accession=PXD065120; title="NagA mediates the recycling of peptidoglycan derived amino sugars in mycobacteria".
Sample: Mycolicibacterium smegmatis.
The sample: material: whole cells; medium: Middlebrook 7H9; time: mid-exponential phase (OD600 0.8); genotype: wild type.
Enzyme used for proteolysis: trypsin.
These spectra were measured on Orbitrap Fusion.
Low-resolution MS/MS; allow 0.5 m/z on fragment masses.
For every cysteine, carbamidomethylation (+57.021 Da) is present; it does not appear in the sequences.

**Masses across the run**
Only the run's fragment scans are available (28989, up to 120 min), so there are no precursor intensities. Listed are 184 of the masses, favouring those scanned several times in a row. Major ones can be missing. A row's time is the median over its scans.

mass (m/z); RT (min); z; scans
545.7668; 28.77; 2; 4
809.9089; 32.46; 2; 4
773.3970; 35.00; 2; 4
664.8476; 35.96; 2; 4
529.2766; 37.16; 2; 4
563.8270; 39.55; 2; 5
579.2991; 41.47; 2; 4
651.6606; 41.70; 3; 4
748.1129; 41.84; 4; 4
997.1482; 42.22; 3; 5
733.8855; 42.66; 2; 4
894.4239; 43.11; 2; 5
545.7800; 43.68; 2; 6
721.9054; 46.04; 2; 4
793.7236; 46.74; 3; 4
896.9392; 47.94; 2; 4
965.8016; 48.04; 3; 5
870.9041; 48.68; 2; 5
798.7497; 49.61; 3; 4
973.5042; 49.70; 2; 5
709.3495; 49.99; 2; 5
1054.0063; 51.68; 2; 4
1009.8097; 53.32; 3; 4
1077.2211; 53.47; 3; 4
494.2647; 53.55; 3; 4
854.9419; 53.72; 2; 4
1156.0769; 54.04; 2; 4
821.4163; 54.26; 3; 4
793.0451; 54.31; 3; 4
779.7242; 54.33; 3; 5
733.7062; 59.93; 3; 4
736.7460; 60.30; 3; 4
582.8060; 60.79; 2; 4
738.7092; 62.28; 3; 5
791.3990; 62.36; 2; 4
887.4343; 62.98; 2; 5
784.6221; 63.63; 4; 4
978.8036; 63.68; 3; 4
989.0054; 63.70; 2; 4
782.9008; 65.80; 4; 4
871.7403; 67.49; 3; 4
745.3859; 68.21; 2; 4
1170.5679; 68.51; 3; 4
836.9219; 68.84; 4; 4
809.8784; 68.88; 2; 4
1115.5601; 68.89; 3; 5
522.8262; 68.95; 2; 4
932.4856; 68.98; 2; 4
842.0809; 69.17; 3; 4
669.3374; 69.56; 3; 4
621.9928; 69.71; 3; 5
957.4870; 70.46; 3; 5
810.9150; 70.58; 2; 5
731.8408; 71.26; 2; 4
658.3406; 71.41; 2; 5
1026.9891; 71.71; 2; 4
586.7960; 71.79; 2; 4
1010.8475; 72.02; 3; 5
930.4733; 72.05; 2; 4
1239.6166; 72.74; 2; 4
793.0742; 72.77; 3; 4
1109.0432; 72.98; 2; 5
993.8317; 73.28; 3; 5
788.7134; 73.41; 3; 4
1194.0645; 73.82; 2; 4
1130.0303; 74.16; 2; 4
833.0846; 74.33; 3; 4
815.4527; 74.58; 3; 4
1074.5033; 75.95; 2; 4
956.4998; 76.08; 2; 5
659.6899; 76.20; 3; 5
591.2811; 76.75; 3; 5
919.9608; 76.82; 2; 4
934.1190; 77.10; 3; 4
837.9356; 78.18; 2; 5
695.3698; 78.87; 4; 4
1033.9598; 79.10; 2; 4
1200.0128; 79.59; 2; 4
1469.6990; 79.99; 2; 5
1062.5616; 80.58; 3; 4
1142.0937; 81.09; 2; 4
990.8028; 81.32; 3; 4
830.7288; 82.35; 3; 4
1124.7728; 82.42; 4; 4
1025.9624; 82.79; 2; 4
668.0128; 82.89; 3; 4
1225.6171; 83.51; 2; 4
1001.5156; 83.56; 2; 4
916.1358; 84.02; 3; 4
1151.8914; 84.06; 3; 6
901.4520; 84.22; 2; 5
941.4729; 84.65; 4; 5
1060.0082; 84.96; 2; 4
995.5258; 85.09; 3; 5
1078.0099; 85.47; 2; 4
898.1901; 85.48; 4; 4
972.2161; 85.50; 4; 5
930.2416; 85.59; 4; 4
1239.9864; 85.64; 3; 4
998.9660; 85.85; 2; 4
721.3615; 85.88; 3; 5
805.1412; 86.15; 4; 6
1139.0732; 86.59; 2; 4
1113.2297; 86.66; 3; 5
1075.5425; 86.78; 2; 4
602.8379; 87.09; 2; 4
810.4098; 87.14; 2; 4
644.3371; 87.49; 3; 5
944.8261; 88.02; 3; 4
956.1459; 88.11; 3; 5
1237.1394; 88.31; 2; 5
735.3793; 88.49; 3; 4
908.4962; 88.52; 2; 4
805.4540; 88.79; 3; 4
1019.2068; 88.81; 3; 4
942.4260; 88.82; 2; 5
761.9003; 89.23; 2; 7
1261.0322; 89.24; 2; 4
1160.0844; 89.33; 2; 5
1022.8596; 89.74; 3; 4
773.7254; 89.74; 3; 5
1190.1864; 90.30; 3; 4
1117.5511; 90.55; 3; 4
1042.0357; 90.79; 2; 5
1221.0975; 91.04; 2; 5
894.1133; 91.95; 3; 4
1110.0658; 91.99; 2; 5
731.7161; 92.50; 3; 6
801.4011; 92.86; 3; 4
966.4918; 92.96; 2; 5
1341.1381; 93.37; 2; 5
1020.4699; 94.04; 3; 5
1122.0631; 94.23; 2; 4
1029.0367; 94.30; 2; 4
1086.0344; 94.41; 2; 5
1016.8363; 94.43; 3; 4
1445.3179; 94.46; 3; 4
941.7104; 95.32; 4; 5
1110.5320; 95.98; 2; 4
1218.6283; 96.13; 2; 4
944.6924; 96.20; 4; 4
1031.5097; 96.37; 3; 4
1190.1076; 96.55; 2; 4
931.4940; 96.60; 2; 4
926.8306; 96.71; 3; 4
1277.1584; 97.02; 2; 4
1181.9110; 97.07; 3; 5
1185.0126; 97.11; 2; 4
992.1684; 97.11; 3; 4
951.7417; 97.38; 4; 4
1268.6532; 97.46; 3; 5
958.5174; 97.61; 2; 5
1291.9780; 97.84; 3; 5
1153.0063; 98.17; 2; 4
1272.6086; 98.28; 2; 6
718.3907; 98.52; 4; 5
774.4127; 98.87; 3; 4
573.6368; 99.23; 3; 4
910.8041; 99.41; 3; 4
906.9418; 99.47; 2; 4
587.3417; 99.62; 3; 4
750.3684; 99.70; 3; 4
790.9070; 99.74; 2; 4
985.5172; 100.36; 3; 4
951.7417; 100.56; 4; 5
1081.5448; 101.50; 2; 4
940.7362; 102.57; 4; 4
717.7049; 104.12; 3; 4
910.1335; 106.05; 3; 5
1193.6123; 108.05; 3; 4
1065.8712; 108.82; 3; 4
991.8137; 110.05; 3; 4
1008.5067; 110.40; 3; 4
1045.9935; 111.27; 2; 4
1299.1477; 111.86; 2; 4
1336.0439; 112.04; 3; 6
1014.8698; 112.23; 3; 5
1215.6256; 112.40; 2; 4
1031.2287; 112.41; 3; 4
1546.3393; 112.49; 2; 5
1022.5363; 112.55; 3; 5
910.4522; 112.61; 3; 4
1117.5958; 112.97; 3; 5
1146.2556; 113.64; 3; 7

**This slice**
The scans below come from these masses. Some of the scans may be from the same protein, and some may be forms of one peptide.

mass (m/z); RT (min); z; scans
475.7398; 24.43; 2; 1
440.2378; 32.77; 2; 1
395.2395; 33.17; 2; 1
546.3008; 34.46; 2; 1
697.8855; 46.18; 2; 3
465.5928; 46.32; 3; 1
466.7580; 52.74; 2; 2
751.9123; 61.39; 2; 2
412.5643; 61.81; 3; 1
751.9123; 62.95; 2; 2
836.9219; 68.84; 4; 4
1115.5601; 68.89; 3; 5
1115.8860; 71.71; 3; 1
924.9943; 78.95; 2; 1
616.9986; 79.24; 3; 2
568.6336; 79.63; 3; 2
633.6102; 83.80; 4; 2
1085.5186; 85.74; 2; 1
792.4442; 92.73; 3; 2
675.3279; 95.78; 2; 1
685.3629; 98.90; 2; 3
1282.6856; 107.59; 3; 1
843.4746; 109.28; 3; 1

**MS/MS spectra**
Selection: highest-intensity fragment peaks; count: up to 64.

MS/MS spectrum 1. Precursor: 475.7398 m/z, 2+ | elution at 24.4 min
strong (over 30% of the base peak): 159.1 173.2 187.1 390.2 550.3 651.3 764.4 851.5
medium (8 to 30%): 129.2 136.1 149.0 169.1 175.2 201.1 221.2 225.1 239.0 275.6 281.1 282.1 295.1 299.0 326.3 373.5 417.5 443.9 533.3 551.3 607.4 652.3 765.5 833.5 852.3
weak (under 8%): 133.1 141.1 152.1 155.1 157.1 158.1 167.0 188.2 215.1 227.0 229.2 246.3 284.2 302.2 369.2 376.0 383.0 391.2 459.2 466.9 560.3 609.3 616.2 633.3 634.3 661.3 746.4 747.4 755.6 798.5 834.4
ID: VSLTCGSAR - 0.99
Protein: Beta sliding clamp (dnaN, A0QND6)
Annotated peaks: 651.3 (y6), 764.4 (y7), 851.5 (y8), 550.3 (y5), 390.2 (y4), 159.1 (a2), 187.1 (b2), 652.3 (y6+i), 852.3 (y8+i), 175.2 (y1), 551.3 (y5+i), 833.5 (y8-H2O), 765.5 (y7+i), 169.1 (b2-H2O), 282.1 (b3-H2O), 275.6 (y5²⁺), 326.3 (y6²⁺), 533.3 (a5 or y5-NH3), 229.2 (y2-NH3), 634.3 (y6-NH3), 158.1 (y1-NH3), 746.4 (y7-H2O), 633.3 (y6-H2O), 391.2 (y4+i), 466.9 (precursor-H2O²⁺), 157.1 (y1-H2O), 246.3 (y2)

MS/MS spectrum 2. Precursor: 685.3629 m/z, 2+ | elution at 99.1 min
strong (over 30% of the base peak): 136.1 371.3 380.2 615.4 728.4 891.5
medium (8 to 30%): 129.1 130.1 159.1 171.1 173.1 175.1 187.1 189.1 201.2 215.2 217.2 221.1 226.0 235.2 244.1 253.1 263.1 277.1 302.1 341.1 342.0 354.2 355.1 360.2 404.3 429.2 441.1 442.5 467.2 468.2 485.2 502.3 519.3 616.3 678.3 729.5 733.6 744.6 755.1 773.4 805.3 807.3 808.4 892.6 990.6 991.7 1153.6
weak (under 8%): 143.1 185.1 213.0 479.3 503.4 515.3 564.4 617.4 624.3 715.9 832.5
ID: TDYVYLLMPVR - 0.99
Protein: Beta sliding clamp (dnaN, A0QND6)
Annotated peaks: 136.1 (Imm-Y), 891.5 (y7), 615.4 (y5), 728.4 (y6), 380.2 (b3), 371.3 (y3), 502.3 (y4), 990.6 (y8), 217.2 (b2), 175.1 (y1), 354.2 (y3-NH3), 892.6 (y7+i), 991.7 (y8+i), 729.5 (y6+i), 189.1 (a2), 616.3 (y5+i), 1153.6 (y9), 485.2 (y4-NH3), 624.3 (b5-H2O), 479.3 (b4), 503.4 (y4+i)

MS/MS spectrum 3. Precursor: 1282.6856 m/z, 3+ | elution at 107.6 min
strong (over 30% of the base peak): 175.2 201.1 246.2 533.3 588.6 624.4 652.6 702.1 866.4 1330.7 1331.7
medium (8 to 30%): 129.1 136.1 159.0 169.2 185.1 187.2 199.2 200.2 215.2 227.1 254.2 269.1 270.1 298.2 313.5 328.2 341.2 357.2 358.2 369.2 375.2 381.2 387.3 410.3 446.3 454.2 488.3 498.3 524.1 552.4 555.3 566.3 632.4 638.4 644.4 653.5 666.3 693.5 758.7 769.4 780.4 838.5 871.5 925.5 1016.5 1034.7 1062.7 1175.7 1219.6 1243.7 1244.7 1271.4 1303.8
ID: SLPTRPTIPVLAGVLLTGTDEGLTISGFDYEVSAEVK - 0.99
Protein: Beta sliding clamp (dnaN, A0QND6)
Annotated peaks: 652.6 (b13²⁺), 866.4 (b8), 533.3 (y5), 702.1 (b14²⁺), 1330.7 (y12 or b27²⁺), 588.6 (b11²⁺), 201.1 (b2), 246.2 (y2), 1243.7 (y11), 555.3 (b5), 758.7 (b15²⁺), 357.2 (y3-H2O), 1062.7 (b10), 1244.7 (y11+i), 375.2 (y3), 381.2 (y7²⁺ or b4-H2O), 446.3 (y4), 1175.7 (b11), 632.4 (y6), 838.5 (a8), 136.1 (Imm-Y), 298.2 (b3), 129.1 (y1-H2O), 1303.8 (b13)

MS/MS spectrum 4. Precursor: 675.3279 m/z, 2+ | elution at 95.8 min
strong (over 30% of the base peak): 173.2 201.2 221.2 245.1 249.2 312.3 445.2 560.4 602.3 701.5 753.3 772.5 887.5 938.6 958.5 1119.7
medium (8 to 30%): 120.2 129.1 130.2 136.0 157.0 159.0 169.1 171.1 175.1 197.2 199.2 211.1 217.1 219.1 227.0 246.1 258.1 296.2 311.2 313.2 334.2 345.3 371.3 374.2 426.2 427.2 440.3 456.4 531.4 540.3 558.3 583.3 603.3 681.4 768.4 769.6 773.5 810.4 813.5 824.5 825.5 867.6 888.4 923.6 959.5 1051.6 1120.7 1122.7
ID: EDFADAVAWVAR - 0.99
Protein: Beta sliding clamp (dnaN, A0QND6)
Annotated peaks: 602.3 (y5), 887.5 (y8), 772.5 (y7), 701.5 (y6), 958.5 (y9), 445.2 (b4-H2O), 245.1 (b2), 175.1 (y1), 120.2 (Imm-F), 217.1 (a2), 345.3 (y3), 773.5 (y7+i), 531.4 (y4), 374.2 (b3-H2O), 157.0 (y1-H2O), 159.0 (Imm-W), 888.4 (y8+i), 959.5 (y9+i), 227.0 (b2-H2O), 603.3 (y5+i)

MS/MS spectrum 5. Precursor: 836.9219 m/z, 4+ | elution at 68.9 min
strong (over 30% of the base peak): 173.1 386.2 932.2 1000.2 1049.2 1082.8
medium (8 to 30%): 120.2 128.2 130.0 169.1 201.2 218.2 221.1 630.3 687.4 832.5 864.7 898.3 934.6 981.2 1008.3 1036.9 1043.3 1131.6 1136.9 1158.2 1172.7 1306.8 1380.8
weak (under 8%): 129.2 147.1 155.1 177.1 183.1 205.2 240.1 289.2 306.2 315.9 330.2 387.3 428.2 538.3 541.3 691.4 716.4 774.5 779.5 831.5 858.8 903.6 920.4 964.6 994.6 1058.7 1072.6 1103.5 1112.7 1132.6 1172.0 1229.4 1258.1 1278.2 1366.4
ID: VTFGFTTPSRPAVLRPAGEDDGANGGSGPFPAAK - 0.99
Protein: Beta sliding clamp (dnaN, A0QND6)
Annotated peaks: 1049.2 (y32³⁺), 1000.2 (y31³⁺), 386.2 (y4), 1082.8 (y33³⁺), 173.1 (a2), 932.2 (y29³⁺), 981.2 (y30³⁺ or b30-H2O³⁺), 201.2 (b2), 898.3 (y28³⁺), 120.2 (Imm-F), 218.2 (y2), 1136.9 (b22²⁺), 864.7 (b16²⁺ or y27³⁺), 630.3 (y6), 687.4 (y7), 130.0 (y1-NH3), 774.5 (y8), 831.5 (y9), 330.2 (b3-H2O), 1258.1 (b25²⁺), 183.1 (b2-H2O), 315.9 (y6²⁺), 289.2 (y3), 147.1 (y1), 1229.4 (b24²⁺)

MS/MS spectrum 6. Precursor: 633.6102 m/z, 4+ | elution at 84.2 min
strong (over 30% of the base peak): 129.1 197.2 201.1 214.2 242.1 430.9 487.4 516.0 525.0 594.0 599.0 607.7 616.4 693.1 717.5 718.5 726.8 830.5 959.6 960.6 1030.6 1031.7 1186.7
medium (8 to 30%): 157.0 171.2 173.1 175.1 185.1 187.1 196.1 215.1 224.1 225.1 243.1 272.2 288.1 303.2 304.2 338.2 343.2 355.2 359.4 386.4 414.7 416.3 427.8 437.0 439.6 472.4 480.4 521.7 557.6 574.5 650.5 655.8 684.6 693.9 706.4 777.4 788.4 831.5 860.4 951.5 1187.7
ID: QLLPAEHTAVATIGVAELTEAIKR - 0.99
Protein: Beta sliding clamp (dnaN, A0QND6)
Annotated peaks: 717.5 (y6), 1030.6 (y9), 516.0 (y9²⁺), 214.2 (a2), 1031.7 (y9+i), 830.5 (y7), 693.1 (b14-H2O²⁺), 594.0 (y11²⁺), 616.4 (y5), 959.6 (y8), 242.1 (b2), 718.5 (y6+i), 487.4 (y4), 726.8 (y21³⁺), 1186.7 (y11), 175.1 (y1), 355.2 (b3), 157.0 (y1-H2O), 650.5 (y12²⁺), 1187.7 (y11+i), 480.4 (y8²⁺), 831.5 (y7+i), 416.3 (y3), 224.1 (b2-H2O), 359.4 (y6²⁺), 338.2 (b3-NH3), 303.2 (y2)

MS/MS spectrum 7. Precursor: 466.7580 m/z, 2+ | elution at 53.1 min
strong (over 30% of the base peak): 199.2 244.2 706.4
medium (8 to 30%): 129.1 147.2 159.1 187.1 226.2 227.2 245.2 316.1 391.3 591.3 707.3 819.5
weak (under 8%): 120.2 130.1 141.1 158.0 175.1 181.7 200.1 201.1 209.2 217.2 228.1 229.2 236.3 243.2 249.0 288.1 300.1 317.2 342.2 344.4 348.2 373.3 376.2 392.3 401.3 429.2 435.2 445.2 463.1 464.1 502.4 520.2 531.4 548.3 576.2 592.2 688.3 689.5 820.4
ID: LLDAEFPK - 0.99
Protein: Beta sliding clamp (dnaN, A0QND6)
Annotated peaks: 244.2 (y2), 199.2 (a2), 706.4 (y6), 391.3 (y3), 226.2 (y2-H2O), 591.3 (y5), 819.5 (y7), 147.2 (y1), 707.3 (y6+i), 129.1 (y1-H2O), 820.4 (y7+i), 392.3 (y3+i), 520.2 (y4), 342.2 (b3), 502.4 (y4-H2O), 592.2 (y5+i), 120.2 (Imm-F)

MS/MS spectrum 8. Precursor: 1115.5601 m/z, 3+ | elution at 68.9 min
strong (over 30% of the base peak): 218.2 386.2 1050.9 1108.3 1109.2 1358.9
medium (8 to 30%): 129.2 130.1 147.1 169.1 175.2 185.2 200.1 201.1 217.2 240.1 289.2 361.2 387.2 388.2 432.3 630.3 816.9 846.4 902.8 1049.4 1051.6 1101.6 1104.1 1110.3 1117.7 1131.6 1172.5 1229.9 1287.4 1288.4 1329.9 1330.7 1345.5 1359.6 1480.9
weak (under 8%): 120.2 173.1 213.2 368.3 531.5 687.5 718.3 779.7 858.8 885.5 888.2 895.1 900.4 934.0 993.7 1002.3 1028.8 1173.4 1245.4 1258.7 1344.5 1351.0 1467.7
Same neutral mass as scan 5, at another charge and at about the same time. Recurring here: scan 5's b2, y1, y2, y3, y4, y6 and y7.
ID: VTFGFTTPSRPAVLRPAGEDDGANGGSGPFPAAK - 0.90
Protein: Beta sliding clamp (dnaN, A0QND6)
Annotated peaks: 386.2 (y4), 1108.3 (b21²⁺), 218.2 (y2), 1050.9 (b20²⁺), 129.2 (y1-H2O), 147.1 (y1), 1287.4 (y27-H2O²⁺), 1172.5 (b23²⁺), 201.1 (b2), 200.1 (y2-H2O), 289.2 (y3), 1329.9 (b27²⁺), 630.3 (y6), 120.2 (Imm-F), 173.1 (a2), 1002.3 (y11), 368.3 (y4-H2O), 687.5 (y7)

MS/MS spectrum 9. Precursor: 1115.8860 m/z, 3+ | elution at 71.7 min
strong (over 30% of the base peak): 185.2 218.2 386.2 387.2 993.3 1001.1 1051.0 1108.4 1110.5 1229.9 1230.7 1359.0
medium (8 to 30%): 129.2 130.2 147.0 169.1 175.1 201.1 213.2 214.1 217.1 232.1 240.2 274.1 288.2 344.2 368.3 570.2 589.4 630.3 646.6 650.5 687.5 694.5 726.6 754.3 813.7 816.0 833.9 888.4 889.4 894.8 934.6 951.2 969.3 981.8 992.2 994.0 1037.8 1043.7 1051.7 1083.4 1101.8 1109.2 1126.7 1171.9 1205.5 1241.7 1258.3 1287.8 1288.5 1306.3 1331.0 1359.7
Against scan 5, the neutral mass is about 0.98 Da heavier. Shared peaks include that scan's b2, b25²⁺, y1, y2, y4, y6 and y7.
ID: VTFGFTTPSRPAVLRPAGEDDGAN[+0.9840]GGSGPFPAAK - 0.60
Protein: Beta sliding clamp (dnaN, A0QND6), if the peptide is right
Annotated peaks: 386.2 (y4), 1108.4 (b21²⁺), 1229.9 (b24²⁺), 1359.0 (b28²⁺), 993.3 (b19²⁺ or y21²⁺), 218.2 (y2), 387.2 (y4+i), 1051.0 (b20²⁺), 129.2 (y1-H2O), 147.0 (y1), 1126.7 (y24²⁺), 1258.3 (b25²⁺), 816.0 (b15²⁺), 687.5 (y7), 1287.8 (y27-H2O²⁺), 368.3 (y4-H2O), 201.1 (b2), 630.3 (y6), 888.4 (y10), 754.3 (b7), 344.2 (y7²⁺)

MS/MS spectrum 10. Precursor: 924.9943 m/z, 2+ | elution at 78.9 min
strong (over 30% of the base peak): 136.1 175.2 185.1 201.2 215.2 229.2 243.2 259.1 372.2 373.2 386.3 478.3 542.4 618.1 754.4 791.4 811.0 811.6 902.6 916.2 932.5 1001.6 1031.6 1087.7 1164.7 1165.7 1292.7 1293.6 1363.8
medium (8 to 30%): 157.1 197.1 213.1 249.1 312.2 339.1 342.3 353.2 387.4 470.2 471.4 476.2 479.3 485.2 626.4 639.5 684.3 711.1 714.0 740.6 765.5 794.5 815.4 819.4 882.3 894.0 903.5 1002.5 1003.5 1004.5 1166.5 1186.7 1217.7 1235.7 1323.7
ID: VEISGESVVLAATDRFR - 0.99
Protein: Beta sliding clamp (dnaN, A0QND6)
Annotated peaks: 478.3 (y3), 175.2 (y1), 811.0 (y15²⁺), 229.2 (b2), 916.2 (precursor-H2O²⁺), 618.1 (y11²⁺), 201.2 (a2), 1363.8 (y12), 754.4 (y14²⁺), 711.1 (y13²⁺), 479.3 (y3+i), 342.3 (b3), 684.3 (b7-H2O), 157.1 (y1-H2O), 765.5 (y6), 819.4 (y7-NH3), 1217.7 (y11-NH3)

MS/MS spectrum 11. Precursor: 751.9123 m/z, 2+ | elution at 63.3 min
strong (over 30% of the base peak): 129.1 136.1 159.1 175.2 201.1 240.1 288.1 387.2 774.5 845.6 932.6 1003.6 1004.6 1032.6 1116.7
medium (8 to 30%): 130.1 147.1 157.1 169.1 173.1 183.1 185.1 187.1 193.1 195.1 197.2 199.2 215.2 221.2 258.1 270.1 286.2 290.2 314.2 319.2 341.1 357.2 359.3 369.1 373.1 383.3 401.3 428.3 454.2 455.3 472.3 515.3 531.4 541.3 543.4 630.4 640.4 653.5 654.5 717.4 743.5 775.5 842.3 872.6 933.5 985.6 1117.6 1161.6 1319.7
ID: VSAEIASAGSVLVSGR - 0.99
Protein: Beta sliding clamp (dnaN, A0QND6)
Annotated peaks: 1003.6 (y11), 932.6 (y10), 774.5 (y8), 159.1 (a2), 175.2 (y1), 387.2 (b4), 1004.6 (y11+i), 240.1 (b3-H2O), 845.6 (y9), 1116.7 (y12), 933.5 (y10+i), 187.1 (b2), 630.4 (y6), 359.3 (a4), 401.3 (y4-NH3), 472.3 (a5), 157.1 (y1-H2O), 169.1 (b2-H2O), 319.2 (y3), 531.4 (y5), 985.6 (y11-H2O), 717.4 (y7), 775.5 (y8+i), 369.1 (b4-H2O), 1117.6 (y12+i), 215.2 (y2-NH3), 543.4 (a6), 258.1 (b3), 640.4 (b7-H2O)

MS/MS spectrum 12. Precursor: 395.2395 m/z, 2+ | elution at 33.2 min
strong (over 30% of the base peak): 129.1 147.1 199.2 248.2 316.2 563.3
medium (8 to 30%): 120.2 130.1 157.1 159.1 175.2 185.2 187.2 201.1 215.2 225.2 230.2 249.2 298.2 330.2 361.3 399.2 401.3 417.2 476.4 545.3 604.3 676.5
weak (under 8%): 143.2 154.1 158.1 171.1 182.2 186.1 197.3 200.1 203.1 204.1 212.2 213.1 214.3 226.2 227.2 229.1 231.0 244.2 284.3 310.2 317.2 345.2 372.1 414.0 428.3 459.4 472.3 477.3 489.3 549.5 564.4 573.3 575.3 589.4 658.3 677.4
ID: LLSDITK - 0.99
Protein: Beta sliding clamp (dnaN, A0QND6)
Annotated peaks: 248.2 (y2), 199.2 (a2), 563.3 (y5), 129.1 (y1-H2O), 147.1 (y1), 361.3 (y3), 230.2 (y2-H2O), 676.5 (y6), 476.4 (y4), 227.2 (b2), 564.4 (y5+i), 677.4 (y6+i), 658.3 (y6-H2O), 459.4 (y4-NH3), 477.3 (y4+i)

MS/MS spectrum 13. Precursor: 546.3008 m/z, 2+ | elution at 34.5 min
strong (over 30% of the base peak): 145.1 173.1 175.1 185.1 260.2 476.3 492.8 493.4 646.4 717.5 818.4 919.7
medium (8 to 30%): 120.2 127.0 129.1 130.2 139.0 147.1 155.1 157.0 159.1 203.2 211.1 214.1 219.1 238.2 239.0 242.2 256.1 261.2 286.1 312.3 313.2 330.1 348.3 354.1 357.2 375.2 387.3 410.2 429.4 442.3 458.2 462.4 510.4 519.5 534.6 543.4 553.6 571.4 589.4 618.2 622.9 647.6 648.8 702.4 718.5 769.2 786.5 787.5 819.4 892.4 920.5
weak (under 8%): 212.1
ID: ATTTAGLTDLK - 0.99
Protein: Beta sliding clamp (dnaN, A0QND6)
Annotated peaks: 646.4 (y6), 717.5 (y7), 260.2 (y2), 145.1 (a2), 818.4 (y8), 173.1 (b2), 919.7 (y9), 476.3 (y4), 718.5 (y7+i), 147.1 (y1), 130.2 (y1-NH3), 256.1 (b3-H2O), 155.1 (b2-H2O), 647.6 (y6+i), 589.4 (y5), 375.2 (b4 or y3), 129.1 (y1-H2O), 357.2 (b4-H2O), 920.5 (y9+i), 242.2 (y2-H2O), 819.4 (y8+i), 571.4 (y5-H2O)

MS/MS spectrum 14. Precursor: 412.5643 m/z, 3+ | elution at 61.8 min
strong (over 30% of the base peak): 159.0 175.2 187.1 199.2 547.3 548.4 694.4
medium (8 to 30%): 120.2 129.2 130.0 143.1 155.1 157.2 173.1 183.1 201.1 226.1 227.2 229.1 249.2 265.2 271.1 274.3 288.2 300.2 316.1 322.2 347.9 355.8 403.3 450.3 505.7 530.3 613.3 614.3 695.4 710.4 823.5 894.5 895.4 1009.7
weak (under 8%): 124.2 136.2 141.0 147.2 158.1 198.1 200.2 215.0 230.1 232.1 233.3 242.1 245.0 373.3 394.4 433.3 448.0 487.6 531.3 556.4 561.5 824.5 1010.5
Relative to scan 7, this peptide measures about 303.17 Da heavier. Shifted by that mass: that scan's y1 to 450.3 (y3 here), y2 to 547.3 (y4 here), y3 to 694.4 (y5 here), y4 to 823.5 (y6 here), y5 to 894.5 (y7 here).
ID: LLDAEFPKFR - 0.99
Protein: Beta sliding clamp (dnaN, A0QND6)
Annotated peaks: 547.3 (y4), 694.4 (y5), 199.2 (a2), 175.2 (y1), 548.4 (y4+i), 274.3 (y4²⁺), 695.4 (y5+i), 120.2 (Imm-F), 347.9 (y5²⁺), 450.3 (y3), 894.5 (y7), 823.5 (y6), 530.3 (y4-NH3), 322.2 (y2), 157.2 (y1-H2O), 1009.7 (y8), 403.3 (y6-H2O²⁺), 895.4 (y7+i), 505.7 (y8²⁺), 824.5 (y6+i), 433.3 (y3-NH3), 448.0 (y7²⁺), 1010.5 (y8+i)

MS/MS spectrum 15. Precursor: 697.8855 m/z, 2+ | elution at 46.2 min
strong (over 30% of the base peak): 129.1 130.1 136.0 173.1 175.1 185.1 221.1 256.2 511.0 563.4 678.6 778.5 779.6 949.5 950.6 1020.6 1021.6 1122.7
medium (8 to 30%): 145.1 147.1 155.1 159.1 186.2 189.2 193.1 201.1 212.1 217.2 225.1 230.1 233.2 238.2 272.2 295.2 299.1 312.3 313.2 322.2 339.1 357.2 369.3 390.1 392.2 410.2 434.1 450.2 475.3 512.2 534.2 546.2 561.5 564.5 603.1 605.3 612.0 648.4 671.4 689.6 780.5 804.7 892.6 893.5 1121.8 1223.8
Compared with scan 13, this peptide measures about 303.17 Da heavier. The peaks in common include that scan's b2. Shifted by that mass: that scan's y1 to 450.2 (y3 here), y2 to 563.4 (y4 here), y4 to 779.6 (y6 here), y5 to 892.6 (y7 here), y6 to 949.5 (y8 here).
ID: ATTTAGLTDLKFR - 0.99
Protein: Beta sliding clamp (dnaN, A0QND6)
Annotated peaks: 949.5 (y8), 779.6 (y6), 950.6 (y8+i), 175.1 (y1), 1020.6 (y9), 563.4 (y4), 173.1 (b2), 256.2 (b3-H2O), 678.6 (y5), 511.0 (y9²⁺), 780.5 (y6+i), 561.5 (y10²⁺), 1121.8 (y10), 357.2 (b4-H2O), 145.1 (a2), 475.3 (y8²⁺ or a6), 612.0 (y11²⁺), 450.2 (y3), 564.5 (y4+i), 155.1 (b2-H2O), 322.2 (y2), 892.6 (y7)

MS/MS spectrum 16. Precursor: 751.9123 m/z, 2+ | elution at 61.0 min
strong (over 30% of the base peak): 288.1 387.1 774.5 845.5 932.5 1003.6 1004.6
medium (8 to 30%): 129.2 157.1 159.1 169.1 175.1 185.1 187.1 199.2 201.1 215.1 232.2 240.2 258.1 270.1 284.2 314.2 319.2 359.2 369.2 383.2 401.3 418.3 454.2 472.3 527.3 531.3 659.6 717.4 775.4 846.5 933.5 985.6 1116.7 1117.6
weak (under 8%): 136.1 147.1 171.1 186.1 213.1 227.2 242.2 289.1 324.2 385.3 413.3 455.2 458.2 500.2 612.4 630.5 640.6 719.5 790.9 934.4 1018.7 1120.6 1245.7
Same precursor as scan 11, but 2 min earlier. The peaks in common include that scan's y5, y6, y7, y8, y9, y10, y11 and y12.
ID: VSAEIASAGSVLVSGR - 0.99
Protein: Beta sliding clamp (dnaN, A0QND6)
Annotated peaks: 1003.6 (y11), 932.5 (y10), 774.5 (y8), 845.5 (y9), 1004.6 (y11+i), 387.1 (b4), 933.5 (y10+i), 1116.7 (y12), 240.2 (b3-H2O), 319.2 (y3), 531.3 (y5), 359.2 (a4), 169.1 (b2-H2O), 775.4 (y8+i), 159.1 (a2), 401.3 (y4-NH3), 1117.6 (y12+i), 258.1 (b3), 369.2 (b4-H2O), 418.3 (y4), 717.4 (y7), 472.3 (a5), 157.1 (y1-H2O), 187.1 (b2), 175.1 (y1), 215.1 (y2-NH3), 232.2 (y2), 985.6 (y11-H2O), 846.5 (y9+i), 630.5 (y6), 500.2 (b5), 1245.7 (y13), 612.4 (y6-H2O)

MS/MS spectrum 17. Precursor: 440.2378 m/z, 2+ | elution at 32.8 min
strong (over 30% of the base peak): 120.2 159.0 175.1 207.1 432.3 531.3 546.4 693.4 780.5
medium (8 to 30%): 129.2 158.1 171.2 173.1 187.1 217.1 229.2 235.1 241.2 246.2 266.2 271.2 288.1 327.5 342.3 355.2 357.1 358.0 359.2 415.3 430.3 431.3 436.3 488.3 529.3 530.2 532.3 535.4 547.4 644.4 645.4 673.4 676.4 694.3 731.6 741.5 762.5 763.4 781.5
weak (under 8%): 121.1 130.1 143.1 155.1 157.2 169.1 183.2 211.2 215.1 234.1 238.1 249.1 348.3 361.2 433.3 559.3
ID: VSFNGSIR - 0.99
Protein: YCII-related protein (MSMEI_1008, I7G7V1)
Annotated peaks: 780.5 (y7), 693.4 (y6), 546.4 (y5), 432.3 (y4), 175.1 (y1), 159.0 (a2), 120.2 (Imm-F), 781.5 (y7+i), 187.1 (b2), 430.3 (b4-H2O), 529.3 (y5-NH3), 694.3 (y6+i), 547.4 (y5+i), 158.1 (y1-NH3), 271.2 (y2-NH3), 488.3 (b5-NH3), 415.3 (y4-NH3), 288.1 (y2), 530.2 (y5-NH3+i), 157.2 (y1-H2O), 169.1 (b2-H2O), 433.3 (y4+i)

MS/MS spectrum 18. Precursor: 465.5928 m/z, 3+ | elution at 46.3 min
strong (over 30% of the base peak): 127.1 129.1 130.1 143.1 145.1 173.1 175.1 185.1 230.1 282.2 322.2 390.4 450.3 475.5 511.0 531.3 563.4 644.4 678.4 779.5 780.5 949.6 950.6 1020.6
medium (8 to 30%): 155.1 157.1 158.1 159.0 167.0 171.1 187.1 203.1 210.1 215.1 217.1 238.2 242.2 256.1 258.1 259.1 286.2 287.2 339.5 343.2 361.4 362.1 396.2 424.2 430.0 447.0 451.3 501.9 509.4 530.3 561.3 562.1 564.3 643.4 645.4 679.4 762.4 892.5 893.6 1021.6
The same neutral mass as scan 15, in a different charge state and at about the same time. Shared peaks include that scan's y4, y5, y6, y7, y8, y9, y9²⁺ and y10²⁺.
ID: ATTTAGLTDLKFR - 0.99
Protein: Beta sliding clamp (dnaN, A0QND6)
Annotated peaks: 779.5 (y6), 145.1 (a2), 563.4 (y4), 175.1 (y1), 475.5 (y8²⁺), 282.2 (y4²⁺), 949.6 (y8), 173.1 (b2), 322.2 (y2), 678.4 (y5), 511.0 (y9²⁺), 450.3 (y3), 390.4 (y6²⁺), 1020.6 (y9), 780.5 (y6+i), 950.6 (y8+i), 256.1 (b3-H2O), 157.1 (y1-H2O), 564.3 (y4+i), 1021.6 (y9+i), 679.4 (y5+i), 155.1 (b2-H2O), 447.0 (y7²⁺), 892.5 (y7), 501.9 (y9-H2O²⁺), 561.3 (y10²⁺), 451.3 (y3+i), 762.4 (y6-NH3), 893.6 (y7+i)

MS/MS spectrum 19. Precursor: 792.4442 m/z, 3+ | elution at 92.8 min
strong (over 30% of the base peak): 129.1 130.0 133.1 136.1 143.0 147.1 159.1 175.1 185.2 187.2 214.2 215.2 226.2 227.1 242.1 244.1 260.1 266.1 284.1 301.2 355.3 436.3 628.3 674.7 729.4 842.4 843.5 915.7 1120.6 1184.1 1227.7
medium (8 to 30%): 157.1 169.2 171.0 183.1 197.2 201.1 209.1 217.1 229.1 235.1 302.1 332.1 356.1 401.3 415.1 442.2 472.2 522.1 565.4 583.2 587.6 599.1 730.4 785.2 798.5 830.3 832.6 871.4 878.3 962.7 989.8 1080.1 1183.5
Relative to scan 6, the neutral mass is about 156.10 Da lighter. Shared peaks include scan 6's b2 and b3. Shifted by that mass: scan 6's y2 to 147.1 (y1 here), y3 to 260.1 (y2 here).
ID: QLLPAEHTAVATIGVAELTEAIK - 0.90
Protein: Beta sliding clamp (dnaN, A0QND6)
Annotated peaks: 129.1 (y1-H2O), 214.2 (a2), 147.1 (y1), 260.1 (y2), 242.1 (b2), 674.7 (y20³⁺ or y6), 355.3 (b3), 442.2 (y4-H2O), 962.7 (y19²⁺)

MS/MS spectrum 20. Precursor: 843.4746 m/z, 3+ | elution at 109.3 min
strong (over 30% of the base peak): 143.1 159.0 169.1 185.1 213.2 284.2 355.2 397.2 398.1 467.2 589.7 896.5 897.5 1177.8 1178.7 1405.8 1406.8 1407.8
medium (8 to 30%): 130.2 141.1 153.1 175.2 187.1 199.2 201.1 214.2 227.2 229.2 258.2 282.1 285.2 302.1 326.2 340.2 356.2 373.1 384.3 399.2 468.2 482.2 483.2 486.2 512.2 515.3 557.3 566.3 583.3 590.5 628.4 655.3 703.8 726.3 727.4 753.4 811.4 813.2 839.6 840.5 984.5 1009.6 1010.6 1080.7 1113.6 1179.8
ID: AAADDALIVLAVPMPALGLMLGHIR - 0.99
Protein: Prephenate dehydrogenase TyrA (tyrA, I7GAK6)
Annotated peaks: 589.7 (y11²⁺), 213.2 (y3²⁺), 1405.8 (y13), 1177.8 (b24²⁺ or y11), 143.1 (b2), 896.5 (y8), 482.2 (y4), 175.2 (y1), 628.4 (b7), 703.8 (y13²⁺), 655.3 (y12²⁺), 726.3 (y6), 1009.6 (y9), 515.3 (b6), 840.5 (b9), 839.6 (y7), 1080.7 (y10), 753.4 (y14²⁺)

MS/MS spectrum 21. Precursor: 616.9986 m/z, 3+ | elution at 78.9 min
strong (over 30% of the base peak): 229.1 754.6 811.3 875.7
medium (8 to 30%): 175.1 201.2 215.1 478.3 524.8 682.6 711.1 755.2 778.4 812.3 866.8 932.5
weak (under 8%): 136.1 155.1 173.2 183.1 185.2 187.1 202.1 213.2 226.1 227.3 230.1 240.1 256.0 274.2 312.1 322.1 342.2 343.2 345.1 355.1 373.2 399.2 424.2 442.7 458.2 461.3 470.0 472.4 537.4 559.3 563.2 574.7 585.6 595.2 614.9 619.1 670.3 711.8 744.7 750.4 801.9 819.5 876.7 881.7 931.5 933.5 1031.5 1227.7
Same neutral mass as scan 10, at another charge and at about the same time. Recurring here: scan 10's b2, b3, y1, y3, y13²⁺, y14²⁺ and y15²⁺.
ID: VEISGESVVLAATDRFR - 0.99
Protein: Beta sliding clamp (dnaN, A0QND6)
Annotated peaks: 811.3 (y15²⁺), 754.6 (y14²⁺), 875.7 (y16²⁺), 229.1 (b2), 201.2 (a2), 711.1 (y13²⁺), 478.3 (y3), 524.8 (y9²⁺), 755.2 (b15-H2O²⁺), 866.8 (y16-H2O²⁺ or y16-NH3²⁺), 682.6 (y12²⁺), 932.5 (y8-NH3), 175.1 (y1), 215.1 (b4²⁺), 322.1 (y2), 461.3 (y3-NH3), 933.5 (y8-NH3+i), 342.2 (b3)

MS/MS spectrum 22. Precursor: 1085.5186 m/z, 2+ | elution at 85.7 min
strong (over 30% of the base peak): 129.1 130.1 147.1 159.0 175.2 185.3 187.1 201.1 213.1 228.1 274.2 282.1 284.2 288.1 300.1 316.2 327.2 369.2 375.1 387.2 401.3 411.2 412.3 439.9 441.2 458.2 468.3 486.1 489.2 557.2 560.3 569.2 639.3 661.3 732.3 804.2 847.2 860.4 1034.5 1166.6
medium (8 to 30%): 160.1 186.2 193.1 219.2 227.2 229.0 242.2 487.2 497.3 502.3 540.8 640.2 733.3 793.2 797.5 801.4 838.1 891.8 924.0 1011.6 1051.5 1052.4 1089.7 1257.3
ID: SVEAVQAATFDGFDATANLDK - 0.99
Protein: Prephenate dehydrogenase TyrA (tyrA, I7GAK6)
Annotated peaks: 387.2 (b4), 661.3 (y6), 316.2 (b3), 159.0 (a2), 187.1 (b2), 468.3 (b5-H2O), 369.2 (b4-H2O), 560.3 (y5), 147.1 (y1), 732.3 (y7), 375.1 (y3), 129.1 (y1-H2O), 489.2 (y4), 458.2 (a5), 288.1 (a3), 1166.6 (y11), 486.1 (b5), 1051.5 (y10), 733.3 (y7+i)

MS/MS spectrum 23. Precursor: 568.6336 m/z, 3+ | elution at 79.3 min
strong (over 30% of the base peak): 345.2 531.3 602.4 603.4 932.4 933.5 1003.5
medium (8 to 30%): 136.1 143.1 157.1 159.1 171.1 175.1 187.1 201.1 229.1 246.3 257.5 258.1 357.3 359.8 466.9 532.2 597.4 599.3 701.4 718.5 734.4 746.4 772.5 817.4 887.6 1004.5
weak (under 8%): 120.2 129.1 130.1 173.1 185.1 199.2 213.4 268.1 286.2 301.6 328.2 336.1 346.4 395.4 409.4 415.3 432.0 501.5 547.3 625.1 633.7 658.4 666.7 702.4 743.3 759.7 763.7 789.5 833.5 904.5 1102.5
Compared with scan 4, this peptide measures about 354.24 Da heavier. Recurring here: that scan's y1, y3, y4, y5, y6, y7 and y8. Moved by the same mass: scan 4's b2 to 599.3 (b5 here).
ID: VVREDFADAVAWVAR - 0.99
Protein: Beta sliding clamp (dnaN, A0QND6)
Annotated peaks: 602.4 (y5), 932.4 (b8), 531.3 (y4), 1003.5 (b9), 603.4 (y5+i), 345.2 (y3), 933.5 (b8+i), 175.1 (y1), 701.4 (y6), 746.4 (b6), 159.1 (Imm-W), 1004.5 (b9+i), 532.2 (y4+i), 599.3 (b5), 466.9 (b8²⁺), 246.3 (y2), 817.4 (b7), 772.5 (y7), 171.1 (a2), 229.1 (y2-NH3), 887.6 (y8), 157.1 (y1-H2O), 1102.5 (b10), 301.6 (y5²⁺), 120.2 (Imm-F), 199.2 (b2), 702.4 (y6+i), 328.2 (y3-NH3), 409.4 (b7²⁺), 173.1 (y3²⁺)

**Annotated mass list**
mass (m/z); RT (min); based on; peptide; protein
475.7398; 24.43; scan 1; VSLTCGSAR; dnaN
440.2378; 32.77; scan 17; VSFNGSIR; YCII-related protein (I7G7V1)
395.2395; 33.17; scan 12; LLSDITK; dnaN
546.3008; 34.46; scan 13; ATTTAGLTDLK; dnaN
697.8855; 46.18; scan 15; ATTTAGLTDLKFR; dnaN
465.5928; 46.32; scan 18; ATTTAGLTDLKFR; dnaN
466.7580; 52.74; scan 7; LLDAEFPK; dnaN
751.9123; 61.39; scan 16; VSAEIASAGSVLVSGR; dnaN
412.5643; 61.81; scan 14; LLDAEFPKFR; dnaN
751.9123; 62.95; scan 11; VSAEIASAGSVLVSGR; dnaN
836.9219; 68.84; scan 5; VTFGFTTPSRPAVLRPAGEDDGANGGSGPFPAAK; dnaN
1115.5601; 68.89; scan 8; VTFGFTTPSRPAVLRPAGEDDGANGGSGPFPAAK; dnaN
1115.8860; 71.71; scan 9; VTFGFTTPSRPAVLRPAGEDDGAN[+0.9840]GGSGPFPAAK (uncertain); dnaN, if the peptide is right
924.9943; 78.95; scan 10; VEISGESVVLAATDRFR; dnaN
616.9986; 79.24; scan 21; VEISGESVVLAATDRFR; dnaN
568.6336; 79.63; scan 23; VVREDFADAVAWVAR; dnaN
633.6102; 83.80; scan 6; QLLPAEHTAVATIGVAELTEAIKR; dnaN
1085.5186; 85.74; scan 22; SVEAVQAATFDGFDATANLDK; tyrA
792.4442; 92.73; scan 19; QLLPAEHTAVATIGVAELTEAIK; dnaN
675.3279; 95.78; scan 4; EDFADAVAWVAR; dnaN
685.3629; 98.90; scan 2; TDYVYLLMPVR; dnaN
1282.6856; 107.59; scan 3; SLPTRPTIPVLAGVLLTGTDEGLTISGFDYEVSAEVK; dnaN
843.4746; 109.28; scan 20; AAADDALIVLAVPMPALGLMLGHIR; tyrA

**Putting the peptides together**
- Scans 1, 2, 3, 4, 5, 6, 7, 8, 10, 11, 12, 13, 14, 15, 16, 18, 19, 21 and 23: 15 peptides of Beta sliding clamp (dnaN, A0QND6). These scans cover residues 2-89, 105-113, 167-183, 251-284 and 350-394 of its 397 residues. Scan 9 may belong here too.
- Scans 20 and 22: 2 peptides of Prephenate dehydrogenase TyrA (tyrA, I7GAK6). These scans cover residues 43-63 and 68-92 of its 327 residues.